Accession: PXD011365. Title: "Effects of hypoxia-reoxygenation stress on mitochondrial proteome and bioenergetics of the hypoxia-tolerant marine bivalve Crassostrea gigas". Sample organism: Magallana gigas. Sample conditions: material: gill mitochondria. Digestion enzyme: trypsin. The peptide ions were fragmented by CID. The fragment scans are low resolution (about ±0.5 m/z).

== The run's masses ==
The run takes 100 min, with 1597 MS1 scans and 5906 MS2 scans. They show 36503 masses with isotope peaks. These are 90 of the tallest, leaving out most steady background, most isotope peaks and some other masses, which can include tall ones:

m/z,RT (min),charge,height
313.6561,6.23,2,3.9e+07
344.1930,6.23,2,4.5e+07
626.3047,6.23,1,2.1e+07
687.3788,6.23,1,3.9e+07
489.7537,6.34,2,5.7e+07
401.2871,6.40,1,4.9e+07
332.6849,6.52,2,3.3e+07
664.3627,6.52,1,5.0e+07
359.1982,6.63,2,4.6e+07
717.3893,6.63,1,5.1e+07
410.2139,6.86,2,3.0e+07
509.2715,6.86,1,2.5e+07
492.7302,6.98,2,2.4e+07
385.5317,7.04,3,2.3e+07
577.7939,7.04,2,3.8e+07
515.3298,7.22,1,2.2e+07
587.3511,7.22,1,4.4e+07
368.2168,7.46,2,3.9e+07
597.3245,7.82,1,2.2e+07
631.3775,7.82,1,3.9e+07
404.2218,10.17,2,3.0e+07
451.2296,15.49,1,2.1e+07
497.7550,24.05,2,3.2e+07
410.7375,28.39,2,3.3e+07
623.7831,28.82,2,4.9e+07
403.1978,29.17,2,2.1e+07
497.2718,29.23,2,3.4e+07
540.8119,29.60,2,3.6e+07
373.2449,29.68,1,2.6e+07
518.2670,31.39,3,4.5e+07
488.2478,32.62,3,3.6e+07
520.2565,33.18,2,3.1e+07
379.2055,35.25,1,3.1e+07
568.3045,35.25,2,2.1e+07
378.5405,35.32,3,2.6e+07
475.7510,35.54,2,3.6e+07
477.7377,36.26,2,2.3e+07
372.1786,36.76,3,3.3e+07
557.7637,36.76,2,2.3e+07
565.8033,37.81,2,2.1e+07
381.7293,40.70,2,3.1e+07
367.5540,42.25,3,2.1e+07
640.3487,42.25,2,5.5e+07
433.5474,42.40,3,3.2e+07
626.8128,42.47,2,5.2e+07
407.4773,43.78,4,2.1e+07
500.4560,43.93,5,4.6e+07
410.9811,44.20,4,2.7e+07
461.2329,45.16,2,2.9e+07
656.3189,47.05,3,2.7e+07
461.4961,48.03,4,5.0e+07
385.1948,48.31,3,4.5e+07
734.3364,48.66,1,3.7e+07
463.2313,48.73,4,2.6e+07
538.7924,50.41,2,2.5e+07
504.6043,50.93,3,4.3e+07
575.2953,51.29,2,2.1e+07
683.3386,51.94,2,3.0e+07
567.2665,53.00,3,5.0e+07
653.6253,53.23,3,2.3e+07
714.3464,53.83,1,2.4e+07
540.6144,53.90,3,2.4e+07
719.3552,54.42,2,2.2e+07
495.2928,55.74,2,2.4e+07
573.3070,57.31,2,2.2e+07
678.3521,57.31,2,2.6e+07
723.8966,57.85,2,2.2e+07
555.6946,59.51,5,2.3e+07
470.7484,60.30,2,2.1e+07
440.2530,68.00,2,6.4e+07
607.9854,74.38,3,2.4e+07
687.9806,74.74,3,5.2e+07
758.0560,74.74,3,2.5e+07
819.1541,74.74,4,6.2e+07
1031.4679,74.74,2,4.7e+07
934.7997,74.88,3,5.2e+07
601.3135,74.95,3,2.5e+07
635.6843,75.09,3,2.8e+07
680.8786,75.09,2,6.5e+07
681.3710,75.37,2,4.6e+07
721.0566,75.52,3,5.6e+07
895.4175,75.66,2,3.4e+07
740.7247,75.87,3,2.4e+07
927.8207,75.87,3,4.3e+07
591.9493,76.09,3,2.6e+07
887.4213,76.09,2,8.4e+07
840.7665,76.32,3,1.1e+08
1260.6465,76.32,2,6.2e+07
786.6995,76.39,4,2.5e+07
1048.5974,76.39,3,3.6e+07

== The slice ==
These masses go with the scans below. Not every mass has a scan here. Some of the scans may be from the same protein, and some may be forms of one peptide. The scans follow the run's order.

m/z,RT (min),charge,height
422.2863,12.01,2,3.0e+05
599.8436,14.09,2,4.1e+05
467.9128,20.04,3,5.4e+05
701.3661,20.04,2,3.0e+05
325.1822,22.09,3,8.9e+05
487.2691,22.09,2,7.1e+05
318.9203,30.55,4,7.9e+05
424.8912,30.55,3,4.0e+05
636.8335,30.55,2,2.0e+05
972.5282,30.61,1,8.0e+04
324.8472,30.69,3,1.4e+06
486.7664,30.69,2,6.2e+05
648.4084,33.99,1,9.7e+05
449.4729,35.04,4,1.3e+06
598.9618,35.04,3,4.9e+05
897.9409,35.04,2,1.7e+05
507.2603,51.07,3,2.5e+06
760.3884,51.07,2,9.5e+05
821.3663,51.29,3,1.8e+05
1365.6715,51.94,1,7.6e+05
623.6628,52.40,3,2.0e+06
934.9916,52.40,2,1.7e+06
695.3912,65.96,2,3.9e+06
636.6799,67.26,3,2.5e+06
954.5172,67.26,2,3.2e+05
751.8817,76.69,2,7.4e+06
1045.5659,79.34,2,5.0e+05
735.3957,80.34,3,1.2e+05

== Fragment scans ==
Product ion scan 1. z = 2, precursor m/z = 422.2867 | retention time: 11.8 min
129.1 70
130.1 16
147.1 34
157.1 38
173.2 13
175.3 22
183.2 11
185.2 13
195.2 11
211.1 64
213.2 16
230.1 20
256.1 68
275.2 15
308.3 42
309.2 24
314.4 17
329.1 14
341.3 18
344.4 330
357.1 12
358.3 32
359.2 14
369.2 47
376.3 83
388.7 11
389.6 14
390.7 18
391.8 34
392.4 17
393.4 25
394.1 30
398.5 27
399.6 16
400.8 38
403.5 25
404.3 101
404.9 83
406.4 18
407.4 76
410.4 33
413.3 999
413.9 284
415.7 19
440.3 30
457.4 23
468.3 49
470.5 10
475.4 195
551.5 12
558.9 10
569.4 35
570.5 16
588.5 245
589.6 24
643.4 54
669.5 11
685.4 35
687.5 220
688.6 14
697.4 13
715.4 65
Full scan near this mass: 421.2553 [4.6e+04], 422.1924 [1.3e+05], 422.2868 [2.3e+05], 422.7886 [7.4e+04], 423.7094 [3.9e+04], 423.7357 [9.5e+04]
Assignments: y1 +K at 147.1, y3 +TK at 376.3, y4 +V at 475.4, y5 +L at 588.5, y6 +V at 687.5, y6++ at 344.4, b2 +GV at 157.1, b3 +V at 256.1, b4 +L at 369.2, b5 +V at 468.3, b6 +T at 569.4, y3-H2O at 358.3, y4-H2O at 457.4, a5 at 440.3, parent-H2O++ at 413.3, y5 isotope at 589.6, y6 isotope at 688.6
Peptide matches:
1. GVVLVTKK (prob. 0.99)

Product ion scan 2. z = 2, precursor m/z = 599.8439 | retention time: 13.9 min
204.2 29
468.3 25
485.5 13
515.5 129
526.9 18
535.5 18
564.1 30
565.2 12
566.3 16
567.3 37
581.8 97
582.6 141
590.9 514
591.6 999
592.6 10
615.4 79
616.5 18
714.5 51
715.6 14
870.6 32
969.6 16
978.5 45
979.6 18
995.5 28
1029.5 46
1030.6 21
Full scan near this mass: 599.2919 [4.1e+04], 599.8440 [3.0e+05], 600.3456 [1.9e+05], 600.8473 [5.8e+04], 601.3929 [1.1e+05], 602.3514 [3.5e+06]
Assignments: y2 +GK at 204.2, y6 at 615.4, y7 +V at 714.5, y9 +GV at 870.6, b10 at 995.5, b5-NH3 at 468.3, b6-NH3 at 567.3, b10-NH3 at 978.5, parent-H2O++ at 590.9, y6 isotope at 616.5, y7 isotope at 715.6, b10-NH3 isotope at 979.6
Peptide matches:
1. QTVGVVPAKDGK (prob. 0.99)

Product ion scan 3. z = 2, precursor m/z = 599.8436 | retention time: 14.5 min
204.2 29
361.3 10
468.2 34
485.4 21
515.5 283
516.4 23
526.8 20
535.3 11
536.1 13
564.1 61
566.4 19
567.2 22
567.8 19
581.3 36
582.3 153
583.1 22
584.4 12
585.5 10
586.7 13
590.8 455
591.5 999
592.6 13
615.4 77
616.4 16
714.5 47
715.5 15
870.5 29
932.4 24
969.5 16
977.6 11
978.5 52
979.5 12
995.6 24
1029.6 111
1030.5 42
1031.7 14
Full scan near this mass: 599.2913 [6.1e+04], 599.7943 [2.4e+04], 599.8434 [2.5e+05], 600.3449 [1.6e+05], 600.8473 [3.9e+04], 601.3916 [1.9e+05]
The same precursor as scan 2. Recurring here: scan 2's b10, y2, y6, y7 and y9.
Assignments: y2 +GK at 204.2, y6 at 615.4, y7 +V at 714.5, y9 +GV at 870.5, b6 at 584.4, b10 at 995.6, b5-NH3 at 468.2, b6-H2O at 566.4, b10-H2O at 977.6, b10-NH3 at 978.5, parent-H2O++ at 590.8, y6 isotope at 616.4, y7 isotope at 715.5, b10-NH3 isotope at 979.5
Peptide matches:
1. QTVGVVPAKDGK (prob. 0.99)

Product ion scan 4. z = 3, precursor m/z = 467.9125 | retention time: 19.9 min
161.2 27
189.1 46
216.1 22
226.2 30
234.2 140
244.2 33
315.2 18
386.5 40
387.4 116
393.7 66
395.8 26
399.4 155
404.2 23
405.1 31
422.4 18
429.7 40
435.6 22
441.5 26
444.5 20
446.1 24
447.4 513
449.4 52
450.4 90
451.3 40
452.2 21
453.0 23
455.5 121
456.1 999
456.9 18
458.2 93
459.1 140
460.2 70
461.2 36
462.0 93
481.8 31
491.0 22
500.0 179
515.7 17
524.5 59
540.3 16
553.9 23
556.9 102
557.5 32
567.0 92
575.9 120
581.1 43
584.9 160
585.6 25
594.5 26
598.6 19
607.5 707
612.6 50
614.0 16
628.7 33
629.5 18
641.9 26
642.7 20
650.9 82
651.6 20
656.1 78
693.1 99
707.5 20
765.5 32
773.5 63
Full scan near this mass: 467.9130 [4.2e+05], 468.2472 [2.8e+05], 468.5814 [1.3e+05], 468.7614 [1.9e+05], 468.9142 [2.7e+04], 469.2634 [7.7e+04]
Assignments: y2 +SK at 234.2, y7 at 773.5, y7++ at 387.4, y9++ +PK at 500.0, y10++ +N at 556.9, y11++ +T at 607.5, y12++ +S at 650.9, b2 +TS at 189.1, b4 +TN at 404.2, b11++ at 584.9, y2-H2O at 216.1, b11-H2O++ at 575.9, a2 at 161.2
Peptide matches:
1. TSTNPKPDVIDSK (prob. 0.99)

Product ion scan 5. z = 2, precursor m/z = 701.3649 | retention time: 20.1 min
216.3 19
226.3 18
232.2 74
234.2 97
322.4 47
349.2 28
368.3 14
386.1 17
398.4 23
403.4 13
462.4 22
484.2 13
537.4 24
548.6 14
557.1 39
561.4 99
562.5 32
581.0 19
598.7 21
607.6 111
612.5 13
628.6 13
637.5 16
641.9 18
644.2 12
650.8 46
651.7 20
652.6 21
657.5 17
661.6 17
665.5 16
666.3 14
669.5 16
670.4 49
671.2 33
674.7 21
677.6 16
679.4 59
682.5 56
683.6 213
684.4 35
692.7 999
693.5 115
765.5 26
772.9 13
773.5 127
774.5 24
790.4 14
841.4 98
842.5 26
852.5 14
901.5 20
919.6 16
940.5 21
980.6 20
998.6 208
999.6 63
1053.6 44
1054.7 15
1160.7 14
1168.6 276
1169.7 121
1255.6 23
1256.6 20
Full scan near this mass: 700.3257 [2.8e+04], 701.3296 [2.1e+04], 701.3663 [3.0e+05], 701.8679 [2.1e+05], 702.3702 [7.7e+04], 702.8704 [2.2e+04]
The same neutral mass as scan 4, in a different charge state and at about the same time. Shared peaks include that scan's y2, y7, y11++ and y12++.
Assignments: y2 +SK at 234.2, y3 +D at 349.2, y4 +I at 462.4, y5 +V at 561.4, y7 +PD at 773.5, y8 +K at 901.5, y9 +P at 998.6, y11++ +TN at 607.6, y12++ +S at 650.8, b8 at 841.4, b9 +V at 940.5, b10 +I at 1053.6, b11 +D at 1168.6, b12 +S at 1255.6, parent-H2O++ at 692.7, y5 isotope at 562.5, y7 isotope at 774.5, b8 isotope at 842.5, y9 isotope at 999.6, b10 isotope at 1054.7, b11 isotope at 1169.7, b12 isotope at 1256.6
Peptide matches:
1. TSTNPKPDVIDSK (prob. 0.99)

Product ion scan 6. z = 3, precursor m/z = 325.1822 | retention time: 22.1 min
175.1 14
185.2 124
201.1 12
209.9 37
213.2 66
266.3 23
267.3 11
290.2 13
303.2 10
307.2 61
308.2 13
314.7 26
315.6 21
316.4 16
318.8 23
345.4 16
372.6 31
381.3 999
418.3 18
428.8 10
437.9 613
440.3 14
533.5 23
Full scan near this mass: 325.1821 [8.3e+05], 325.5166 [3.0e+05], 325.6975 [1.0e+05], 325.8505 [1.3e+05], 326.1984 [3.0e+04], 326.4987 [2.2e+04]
Assignments: y6++ at 381.3, y7++ +I at 437.9, b2 +VI at 213.2, y5-H2O++ at 314.7, a2 at 185.2
Peptide matches:
1. VIDIDKDR (prob. 0.99)

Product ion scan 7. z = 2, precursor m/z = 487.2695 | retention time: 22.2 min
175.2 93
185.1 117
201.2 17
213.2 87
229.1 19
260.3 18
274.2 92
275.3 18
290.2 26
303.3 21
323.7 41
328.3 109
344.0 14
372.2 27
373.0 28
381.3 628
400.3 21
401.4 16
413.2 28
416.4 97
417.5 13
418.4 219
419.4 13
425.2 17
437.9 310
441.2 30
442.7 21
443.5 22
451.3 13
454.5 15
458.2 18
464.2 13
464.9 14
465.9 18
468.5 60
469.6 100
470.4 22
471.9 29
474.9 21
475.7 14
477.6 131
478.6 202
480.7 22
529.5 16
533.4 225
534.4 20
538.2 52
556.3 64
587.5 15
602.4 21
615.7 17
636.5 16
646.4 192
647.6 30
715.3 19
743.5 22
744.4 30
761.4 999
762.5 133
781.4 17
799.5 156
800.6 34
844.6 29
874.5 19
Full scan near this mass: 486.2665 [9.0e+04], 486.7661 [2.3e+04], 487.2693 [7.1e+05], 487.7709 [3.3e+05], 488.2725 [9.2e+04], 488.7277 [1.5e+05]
Same neutral mass as scan 6, in a different charge state and at about the same time. Shared peaks include that scan's b2, y6++ and y7++.
Assignments: y1 +R at 175.2, y2 +D at 290.2, y3 +K at 418.4, y4 +D at 533.4, y5 +I at 646.4, y5++ at 323.7, y6 +D at 761.4, y6++ at 381.3, y7++ +I at 437.9, b2 +VI at 213.2, b3 +D at 328.3, b5 +ID at 556.3, b7 +KD at 799.5, y3-H2O at 400.3, y6-H2O at 743.5, y6-NH3 at 744.4, parent-H2O++ at 478.6, y3 isotope at 419.4, y4 isotope at 534.4, y5 isotope at 647.6, y6 isotope at 762.5, b7 isotope at 800.6
Peptide matches:
1. VIDIDKDR (prob. 0.99)

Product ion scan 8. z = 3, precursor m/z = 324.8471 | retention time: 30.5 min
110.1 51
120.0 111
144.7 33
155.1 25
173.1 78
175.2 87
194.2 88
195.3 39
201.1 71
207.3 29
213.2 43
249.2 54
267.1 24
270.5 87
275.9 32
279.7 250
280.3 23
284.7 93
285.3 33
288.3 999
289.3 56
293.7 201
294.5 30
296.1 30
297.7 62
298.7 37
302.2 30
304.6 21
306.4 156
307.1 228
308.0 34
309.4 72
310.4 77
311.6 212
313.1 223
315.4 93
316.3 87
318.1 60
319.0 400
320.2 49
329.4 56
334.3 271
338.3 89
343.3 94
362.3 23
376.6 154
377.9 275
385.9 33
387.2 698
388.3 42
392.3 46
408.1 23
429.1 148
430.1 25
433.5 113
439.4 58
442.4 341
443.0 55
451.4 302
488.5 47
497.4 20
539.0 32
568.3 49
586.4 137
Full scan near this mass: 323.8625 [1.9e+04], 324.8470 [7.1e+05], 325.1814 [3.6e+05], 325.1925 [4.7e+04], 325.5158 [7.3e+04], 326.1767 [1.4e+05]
Assignments: y1 +R at 175.2, y2 +L at 288.3, y3 +V at 387.2, y3++ at 194.2, y4 +T at 488.5, y7++ +EHF at 451.4, b2 +AE at 201.1, b3 +H at 338.3, b5 +FT at 586.4, b5++ at 293.7, b6++ +V at 343.3, y7-H2O++ at 442.4, b5-H2O++ at 284.7, b6-H2O++ at 334.3, a2 at 173.1, immonium H at 110.1, immonium F at 120.0, y3 isotope at 388.3
Peptide matches:
1. AEHFTVLR (prob. 0.99)

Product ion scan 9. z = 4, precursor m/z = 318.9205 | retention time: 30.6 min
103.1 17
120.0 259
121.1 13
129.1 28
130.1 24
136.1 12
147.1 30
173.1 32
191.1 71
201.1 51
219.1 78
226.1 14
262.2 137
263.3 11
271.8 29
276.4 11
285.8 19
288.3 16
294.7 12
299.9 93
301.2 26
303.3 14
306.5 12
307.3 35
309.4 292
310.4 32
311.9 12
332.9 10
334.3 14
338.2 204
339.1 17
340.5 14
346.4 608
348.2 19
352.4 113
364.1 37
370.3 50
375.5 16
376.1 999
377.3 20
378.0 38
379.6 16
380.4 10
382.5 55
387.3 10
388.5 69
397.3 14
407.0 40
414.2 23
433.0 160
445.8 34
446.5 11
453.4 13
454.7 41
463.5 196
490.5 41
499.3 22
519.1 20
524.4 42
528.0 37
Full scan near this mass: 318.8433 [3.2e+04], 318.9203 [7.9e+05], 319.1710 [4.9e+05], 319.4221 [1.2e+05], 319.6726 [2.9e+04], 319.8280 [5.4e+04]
Assignments: y1 +K at 147.1, y2 +D at 262.2, y8++ at 463.5, y9++ +E at 528.0, y9+++ at 352.4, b2 +FA at 219.1, b5++ +ELH at 299.9, y9-H2O+++ at 346.4, a2 at 191.1, y8+++ or y5++ at 309.4, y6++ or b9+++ at 338.2, immonium F at 120.0
Peptide matches:
1. FAELHGLKDDK (prob. 0.99)

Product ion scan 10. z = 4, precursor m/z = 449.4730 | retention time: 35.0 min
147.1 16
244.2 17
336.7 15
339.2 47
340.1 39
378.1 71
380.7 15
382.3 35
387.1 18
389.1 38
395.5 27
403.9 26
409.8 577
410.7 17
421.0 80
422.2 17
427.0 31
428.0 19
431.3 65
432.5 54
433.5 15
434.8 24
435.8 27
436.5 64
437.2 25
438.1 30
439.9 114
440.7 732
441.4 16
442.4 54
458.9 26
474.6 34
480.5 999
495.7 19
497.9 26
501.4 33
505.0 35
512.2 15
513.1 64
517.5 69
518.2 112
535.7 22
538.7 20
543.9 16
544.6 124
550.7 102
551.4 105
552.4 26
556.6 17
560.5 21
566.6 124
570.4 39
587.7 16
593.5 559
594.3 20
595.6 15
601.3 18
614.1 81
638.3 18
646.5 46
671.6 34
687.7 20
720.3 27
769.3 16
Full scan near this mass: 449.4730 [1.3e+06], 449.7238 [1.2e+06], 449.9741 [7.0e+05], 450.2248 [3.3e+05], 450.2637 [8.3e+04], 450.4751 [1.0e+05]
Assignments: y5 at 646.5, y7++ +PH at 440.7, y8++ +K at 505.0, y9++ +M at 570.4, y10++ +S at 614.1, y10+++ at 409.8, y12+++ +PD at 480.5, y13+++ +L at 518.2, b3-H2O at 339.2, b4-NH3 at 437.2, b5-H2O at 551.4, b11-H2O+++ at 421.0, b10-H2O++ or b10-NH3++ at 566.6, b5-H2O isotope at 552.4
Peptide matches:
1. QDLPDSMKPHEIQEK (prob. 0.99)

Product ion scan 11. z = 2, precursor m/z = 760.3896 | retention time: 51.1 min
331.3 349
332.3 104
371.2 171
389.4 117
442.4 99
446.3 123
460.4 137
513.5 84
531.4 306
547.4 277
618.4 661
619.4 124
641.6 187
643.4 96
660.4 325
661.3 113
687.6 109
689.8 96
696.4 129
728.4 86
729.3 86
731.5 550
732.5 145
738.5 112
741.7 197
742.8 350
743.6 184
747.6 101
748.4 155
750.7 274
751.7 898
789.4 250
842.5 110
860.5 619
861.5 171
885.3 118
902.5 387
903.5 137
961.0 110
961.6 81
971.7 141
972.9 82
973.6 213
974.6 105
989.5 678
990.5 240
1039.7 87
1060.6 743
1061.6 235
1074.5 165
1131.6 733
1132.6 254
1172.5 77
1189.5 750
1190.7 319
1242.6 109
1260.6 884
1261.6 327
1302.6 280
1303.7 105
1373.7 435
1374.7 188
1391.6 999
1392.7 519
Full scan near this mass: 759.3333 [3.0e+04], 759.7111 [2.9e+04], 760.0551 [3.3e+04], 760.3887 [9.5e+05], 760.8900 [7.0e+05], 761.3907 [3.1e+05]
Assignments: y3 +LAK at 331.3, y4 +D at 446.3, y5 +T at 547.4, y6 +A at 618.4, y7 +I at 731.5, y8 +E at 860.5, y9 +E at 989.5, y10 +A at 1060.6, y11 +A at 1131.6, y12 +E at 1260.6, y13 +M at 1391.6, y13++ at 696.4, b4 at 460.4, b5 +A at 531.4, b6 +E at 660.4, b7 +E at 789.4, b8 +I at 902.5, b9 +A at 973.6, b10 +T at 1074.5, b11 +D at 1189.5, b12 +L at 1302.6, b13 +A at 1373.7, y8-H2O at 842.5, b3-H2O at 371.2, b6-NH3 at 643.4, b11-NH3 at 1172.5, b13++ or y13-H2O++ at 687.6, parent-H2O++ at 751.7, y6 isotope at 619.4, b6 isotope at 661.3, y7 isotope at 732.5, y8 isotope at 861.5, b8 isotope at 903.5, b9 isotope at 974.6, y9 isotope at 990.5, y10 isotope at 1061.6, y11 isotope at 1132.6, b11 isotope at 1190.7, y12 isotope at 1261.6, b12 isotope at 1303.7, y13 isotope at 1392.7
Peptide matches:
1. KMEAAEEIATDLAK (prob. 0.99)

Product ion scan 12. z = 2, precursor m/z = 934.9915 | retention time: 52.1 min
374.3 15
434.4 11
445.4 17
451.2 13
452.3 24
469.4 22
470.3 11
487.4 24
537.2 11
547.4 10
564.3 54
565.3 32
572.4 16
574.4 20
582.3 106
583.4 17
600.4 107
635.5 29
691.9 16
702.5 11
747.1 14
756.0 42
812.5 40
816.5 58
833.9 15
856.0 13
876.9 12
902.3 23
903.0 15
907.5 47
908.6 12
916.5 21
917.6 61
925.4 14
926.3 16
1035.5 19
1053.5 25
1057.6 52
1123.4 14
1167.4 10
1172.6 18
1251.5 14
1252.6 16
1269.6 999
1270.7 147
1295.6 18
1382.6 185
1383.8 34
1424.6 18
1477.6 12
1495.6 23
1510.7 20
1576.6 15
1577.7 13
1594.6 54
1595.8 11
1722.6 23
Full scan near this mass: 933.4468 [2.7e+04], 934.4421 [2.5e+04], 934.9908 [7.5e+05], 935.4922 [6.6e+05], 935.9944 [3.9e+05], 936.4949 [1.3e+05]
Assignments: y7 at 816.5, y9 +LQ at 1057.6, y11 +PD at 1269.6, y11++ at 635.5, y12 +L at 1382.6, y13 +Q at 1510.7, y13++ at 756.0, b5 at 487.4, b6 +L at 600.4, b10 at 1053.5, b14 at 1495.6, b15 +V at 1594.6, b16 +Q at 1722.6, b5-H2O at 469.4, b6-H2O at 582.3, b9-H2O at 907.5, b6-H2O isotope at 583.4, y11 isotope at 1270.7, y12 isotope at 1383.8, b15 isotope at 1595.8
Peptide matches:
1. TGSIQLPDLQNQEAVQK (prob. 0.99)

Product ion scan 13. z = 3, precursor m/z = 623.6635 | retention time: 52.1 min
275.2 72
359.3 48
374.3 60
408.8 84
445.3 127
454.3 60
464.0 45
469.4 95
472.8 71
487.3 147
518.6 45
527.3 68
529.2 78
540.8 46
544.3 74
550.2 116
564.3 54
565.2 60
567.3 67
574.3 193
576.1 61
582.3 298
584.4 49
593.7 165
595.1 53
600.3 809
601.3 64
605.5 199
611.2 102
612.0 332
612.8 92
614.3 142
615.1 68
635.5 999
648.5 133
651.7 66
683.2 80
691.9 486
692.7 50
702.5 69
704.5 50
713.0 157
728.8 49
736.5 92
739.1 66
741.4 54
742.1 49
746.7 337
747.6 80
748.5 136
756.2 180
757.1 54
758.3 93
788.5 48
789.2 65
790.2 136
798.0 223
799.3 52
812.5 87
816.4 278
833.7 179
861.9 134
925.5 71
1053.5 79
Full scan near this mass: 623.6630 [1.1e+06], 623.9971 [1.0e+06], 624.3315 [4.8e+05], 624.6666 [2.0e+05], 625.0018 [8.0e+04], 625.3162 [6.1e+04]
The same neutral mass as scan 12, in a different charge state and at about the same time. Shared peaks include scan 12's b5, b6, b10, y7, y11++ and y13++.
Assignments: y2 +QK at 275.2, y3 +V at 374.3, y4 +A at 445.3, y5 +E at 574.3, y6 +Q at 702.5, y7 +N at 816.4, y7++ at 408.8, y8++ +Q at 472.8, y9++ +L at 529.2, y11++ +PD at 635.5, y12++ +L at 691.9, y13++ +Q at 756.2, b4 at 359.3, b5 +Q at 487.3, b6 +L at 600.3, b9 +PDL at 925.5, b10 +Q at 1053.5, b10++ at 527.3, b11++ +N at 584.4, b12++ +Q at 648.5, b13++ +E at 713.0, b14++ +A at 748.5, b15++ +V at 798.0, b16++ +Q at 861.9, b5-H2O at 469.4, b6-H2O at 582.3, b9-H2O++ at 454.3, y14++ or b8 at 812.5, b6 isotope at 601.3
Peptide matches:
1. TGSIQLPDLQNQEAVQK (prob. 0.99)

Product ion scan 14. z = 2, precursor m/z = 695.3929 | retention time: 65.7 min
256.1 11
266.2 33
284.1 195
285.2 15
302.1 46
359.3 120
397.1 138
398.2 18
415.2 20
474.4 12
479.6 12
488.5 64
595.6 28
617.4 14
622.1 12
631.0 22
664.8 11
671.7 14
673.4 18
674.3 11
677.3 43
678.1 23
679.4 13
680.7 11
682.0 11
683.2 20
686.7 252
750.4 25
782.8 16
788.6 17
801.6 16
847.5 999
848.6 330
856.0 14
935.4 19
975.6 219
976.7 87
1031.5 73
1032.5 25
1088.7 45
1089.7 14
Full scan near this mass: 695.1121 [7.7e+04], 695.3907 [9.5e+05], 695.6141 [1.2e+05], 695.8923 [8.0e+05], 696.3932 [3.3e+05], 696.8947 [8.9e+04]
Assignments: y3 +AIR at 359.3, y6 +YLD at 750.4, y7 +P at 847.5, y8 +K at 975.6, y8++ at 488.5, y9 +L at 1088.7, y10++ +T at 595.6, y11++ +A at 631.0, b3 +(+42.01)-SAT at 302.1, b4 +L at 415.2, b9 at 1031.5, b3-H2O at 284.1, b4-H2O at 397.1, parent-H2O++ at 686.7, b4-H2O isotope at 398.2, y7 isotope at 848.6, y8 isotope at 976.7, b9 isotope at 1032.5, y9 isotope at 1089.7
Peptide matches:
1. (+42.01)-SATLKPYLDAIR (prob. 0.99)

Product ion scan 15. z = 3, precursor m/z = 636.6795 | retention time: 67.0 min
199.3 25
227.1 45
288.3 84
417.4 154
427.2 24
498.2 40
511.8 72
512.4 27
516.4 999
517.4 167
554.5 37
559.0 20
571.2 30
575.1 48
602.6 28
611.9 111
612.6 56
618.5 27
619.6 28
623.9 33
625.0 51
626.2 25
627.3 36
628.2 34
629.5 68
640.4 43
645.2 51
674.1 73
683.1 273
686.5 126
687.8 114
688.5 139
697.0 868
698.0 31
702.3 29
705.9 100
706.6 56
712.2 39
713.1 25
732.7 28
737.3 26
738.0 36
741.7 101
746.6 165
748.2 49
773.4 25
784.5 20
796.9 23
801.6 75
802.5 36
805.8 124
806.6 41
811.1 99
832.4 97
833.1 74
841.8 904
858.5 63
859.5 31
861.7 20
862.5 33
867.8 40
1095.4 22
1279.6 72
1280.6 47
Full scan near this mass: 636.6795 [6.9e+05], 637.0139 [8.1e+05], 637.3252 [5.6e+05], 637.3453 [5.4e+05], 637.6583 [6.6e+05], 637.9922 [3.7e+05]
Assignments: y2 +LR at 288.3, y3 +E at 417.4, y4 +V at 516.4, y5 +I at 629.5, y6 +G at 686.5, y7 +D at 801.6, y8 +G at 858.5, y12++ at 705.9, y13++ +A at 741.7, y14++ +E at 805.8, y15++ +A at 841.8, b4 at 427.2, b10++ at 554.5, b11++ +D at 611.9, b12++ +G at 640.4, b13++ +I at 697.0, b14++ +V at 746.6, b15++ +E at 811.1, y7-NH3 at 784.5, y15-H2O++ at 832.4, a2 at 199.3, y4 isotope at 517.4, y7 isotope at 802.5, y8 isotope at 859.5
Peptide matches:
1. LIAEAFKNYGDGIVELR (prob. 0.99)

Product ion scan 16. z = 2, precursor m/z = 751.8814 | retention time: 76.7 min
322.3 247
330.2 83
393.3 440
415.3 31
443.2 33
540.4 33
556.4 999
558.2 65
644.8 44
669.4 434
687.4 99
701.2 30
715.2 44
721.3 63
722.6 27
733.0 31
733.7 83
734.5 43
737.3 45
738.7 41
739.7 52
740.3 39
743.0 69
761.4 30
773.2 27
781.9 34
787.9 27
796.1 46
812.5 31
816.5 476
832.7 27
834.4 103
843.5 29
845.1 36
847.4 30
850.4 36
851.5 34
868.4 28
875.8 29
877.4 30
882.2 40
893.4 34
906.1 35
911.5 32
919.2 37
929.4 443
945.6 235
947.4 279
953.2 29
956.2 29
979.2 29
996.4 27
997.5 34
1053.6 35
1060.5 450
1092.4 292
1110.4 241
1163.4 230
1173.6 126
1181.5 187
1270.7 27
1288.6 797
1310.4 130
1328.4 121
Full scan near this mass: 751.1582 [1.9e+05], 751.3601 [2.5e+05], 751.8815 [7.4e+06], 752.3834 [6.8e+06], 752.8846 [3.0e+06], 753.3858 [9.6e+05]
Assignments: y2 +FR at 322.3, y3 +A at 393.3, y4 +Y at 556.4, y5 +L at 669.4, y6 +F at 816.5, y7 +E at 945.6, y8 +D at 1060.5, y9 +L at 1173.6, y10 +D at 1288.6, y10++ at 644.8, b3 +TID at 330.2, b4 +L at 443.2, b5 +D at 558.2, b6 +E at 687.4, b7 +F at 834.4, b8 +L at 947.4, b9 +Y at 1110.4, b10 +A at 1181.5, b11 +F at 1328.4, y10-H2O at 1270.7, b5-H2O at 540.4, b8-H2O at 929.4, b9-H2O at 1092.4, a4 at 415.3, parent-H2O++ at 743.0
Peptide matches:
1. TIDLDEFLYAFR (prob. 0.99)

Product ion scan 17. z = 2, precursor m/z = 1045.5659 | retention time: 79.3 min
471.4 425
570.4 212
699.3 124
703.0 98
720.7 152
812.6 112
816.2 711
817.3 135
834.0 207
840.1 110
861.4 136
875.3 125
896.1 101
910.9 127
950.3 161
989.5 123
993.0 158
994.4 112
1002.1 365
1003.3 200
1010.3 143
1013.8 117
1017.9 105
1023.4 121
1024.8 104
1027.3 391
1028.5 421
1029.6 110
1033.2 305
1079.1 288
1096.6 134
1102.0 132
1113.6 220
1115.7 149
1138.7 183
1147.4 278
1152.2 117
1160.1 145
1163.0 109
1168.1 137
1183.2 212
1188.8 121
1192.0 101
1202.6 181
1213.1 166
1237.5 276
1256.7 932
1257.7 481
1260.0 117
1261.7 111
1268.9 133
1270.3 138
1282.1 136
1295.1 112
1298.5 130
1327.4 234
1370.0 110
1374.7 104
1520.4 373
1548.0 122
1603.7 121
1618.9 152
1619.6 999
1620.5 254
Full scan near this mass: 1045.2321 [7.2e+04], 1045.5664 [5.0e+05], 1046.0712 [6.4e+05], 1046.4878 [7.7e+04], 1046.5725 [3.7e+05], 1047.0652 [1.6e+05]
Assignments: y4 at 471.4, y5 +V at 570.4, y6 +E at 699.3, y7 +L at 812.6, y11 at 1256.7, y14 +FSI at 1603.7, b13 at 1520.4, b14 +V at 1619.6, y9-H2O at 994.4, b6-H2O at 703.0, b7-H2O at 816.2, b7-H2O isotope at 817.3, y11 isotope at 1257.7, b14 isotope at 1620.5
Peptide matches:
1. (+42.01)-MEAIFSIPFTVLEVPNLK (prob. 0.90)

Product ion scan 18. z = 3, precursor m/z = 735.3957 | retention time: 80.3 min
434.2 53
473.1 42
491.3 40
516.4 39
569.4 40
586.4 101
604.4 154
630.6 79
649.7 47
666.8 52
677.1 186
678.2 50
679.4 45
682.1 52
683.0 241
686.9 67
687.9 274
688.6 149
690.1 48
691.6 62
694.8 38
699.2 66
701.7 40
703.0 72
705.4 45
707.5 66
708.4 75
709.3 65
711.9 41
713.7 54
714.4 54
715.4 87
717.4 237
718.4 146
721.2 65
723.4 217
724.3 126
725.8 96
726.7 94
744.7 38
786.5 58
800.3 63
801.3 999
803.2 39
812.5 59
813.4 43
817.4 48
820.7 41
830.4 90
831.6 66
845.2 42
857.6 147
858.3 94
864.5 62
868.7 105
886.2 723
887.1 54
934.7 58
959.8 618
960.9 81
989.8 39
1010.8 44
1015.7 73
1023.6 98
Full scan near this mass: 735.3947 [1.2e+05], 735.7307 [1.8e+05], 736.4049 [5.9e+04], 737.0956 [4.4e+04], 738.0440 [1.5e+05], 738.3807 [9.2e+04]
Assignments: y14++ at 801.3, y15++ +I at 857.6, y16++ +G at 886.2, y17++ +F at 959.8, y18++ +Q at 1023.6, y18+++ at 683.0, b4 at 434.2, b5 +G at 491.3, b6 +I at 604.4, b7 +I at 717.4, b8 +L at 830.4, b6-H2O at 586.4, b8-H2O at 812.5
Peptide matches:
1. ASQFGIILDDISLTHLTFGR (prob. 0.99)

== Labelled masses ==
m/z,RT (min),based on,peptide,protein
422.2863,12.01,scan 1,GVVLVTKK,Large ribosomal subunit protein eL28 (K1PYD7)
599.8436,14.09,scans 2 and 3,QTVGVVPAKDGK,Large ribosomal subunit protein eL28 (K1PYD7)
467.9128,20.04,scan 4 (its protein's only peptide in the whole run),TSTNPKPDVIDSK,Transmembrane protein (A0A8W8I8Y8) (rests on one peptide)
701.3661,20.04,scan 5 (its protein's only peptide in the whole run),TSTNPKPDVIDSK,Transmembrane protein (A0A8W8I8Y8) (rests on one peptide)
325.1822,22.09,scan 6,VIDIDKDR,EF-hand domain-containing protein (A0A8W8MA37)
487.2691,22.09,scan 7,VIDIDKDR,EF-hand domain-containing protein (A0A8W8MA37)
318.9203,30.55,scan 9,FAELHGLKDDK,EF-hand domain-containing protein (A0A8W8MA37)
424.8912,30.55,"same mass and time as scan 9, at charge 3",FAELHGLKDDK,EF-hand domain-containing protein (A0A8W8MA37)
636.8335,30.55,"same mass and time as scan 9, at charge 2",FAELHGLKDDK,EF-hand domain-containing protein (A0A8W8MA37)
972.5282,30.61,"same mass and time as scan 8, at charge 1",AEHFTVLR,Actin-related protein 2/3 complex subunit 4 (K1PPK1)
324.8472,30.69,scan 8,AEHFTVLR,Actin-related protein 2/3 complex subunit 4 (K1PPK1)
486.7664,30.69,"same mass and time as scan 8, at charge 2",AEHFTVLR,Actin-related protein 2/3 complex subunit 4 (K1PPK1)
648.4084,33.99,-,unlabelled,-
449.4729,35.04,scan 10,QDLPDSMKPHEIQEK,ADP-ribosylation factor 6 (A0A8W8N4J2)
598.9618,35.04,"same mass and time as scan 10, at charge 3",QDLPDSMKPHEIQEK,ADP-ribosylation factor 6 (A0A8W8N4J2)
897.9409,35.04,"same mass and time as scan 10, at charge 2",QDLPDSMKPHEIQEK,ADP-ribosylation factor 6 (A0A8W8N4J2)
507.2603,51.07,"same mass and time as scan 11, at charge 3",KMEAAEEIATDLAK,Prohibitin (A0A8W8L3N4)
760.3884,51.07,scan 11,KMEAAEEIATDLAK,Prohibitin (A0A8W8L3N4)
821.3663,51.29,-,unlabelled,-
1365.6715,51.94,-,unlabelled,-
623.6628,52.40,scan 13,TGSIQLPDLQNQEAVQK,Mitochondrial import receptor subunit TOM20 homolog (K1PSL3)
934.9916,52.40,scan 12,TGSIQLPDLQNQEAVQK,Mitochondrial import receptor subunit TOM20 homolog (K1PSL3)
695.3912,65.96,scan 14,(+42.01)-SATLKPYLDAIR,Actin-related protein 2/3 complex subunit 4 (K1PPK1)
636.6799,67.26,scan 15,LIAEAFKNYGDGIVELR,Prohibitin (A0A8W8L3N4)
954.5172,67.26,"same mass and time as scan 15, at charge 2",LIAEAFKNYGDGIVELR,Prohibitin (A0A8W8L3N4)
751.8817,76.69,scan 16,TIDLDEFLYAFR,EF-hand domain-containing protein (A0A8W8MA37)
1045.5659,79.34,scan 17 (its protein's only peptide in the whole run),(+42.01)-MEAIFSIPFTVLEVPNLK,Oligosaccharyltransferase complex subunit (K1QR92) (rests on one peptide)
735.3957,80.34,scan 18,ASQFGIILDDISLTHLTFGR,Prohibitin (A0A8W8L3N4)

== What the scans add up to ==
- Scans 1, 2 and 3: 2 peptides of Large ribosomal subunit protein eL28 (CGI_10003829, K1PYD7, Magallana gigas). These scans cover residues 311-330 of its 398 residues.
- Scans 6, 7, 9 and 16: 3 peptides of EF-hand domain-containing protein (A0A8W8MA37, Magallana gigas). These scans cover residues 46-56 and 115-134 of its 190 residues.
- Scans 8 and 14: 2 peptides of Actin-related protein 2/3 complex subunit 4 (CGI_10023363, K1PPK1, Magallana gigas). These scans cover residues 2-13 and 98-105 of its 168 residues.
- Scans 11, 15 and 18: 3 peptides of Prohibitin (A0A8W8L3N4, Magallana gigas). These scans cover residues 157-176 and 222-252 of its 271 residues.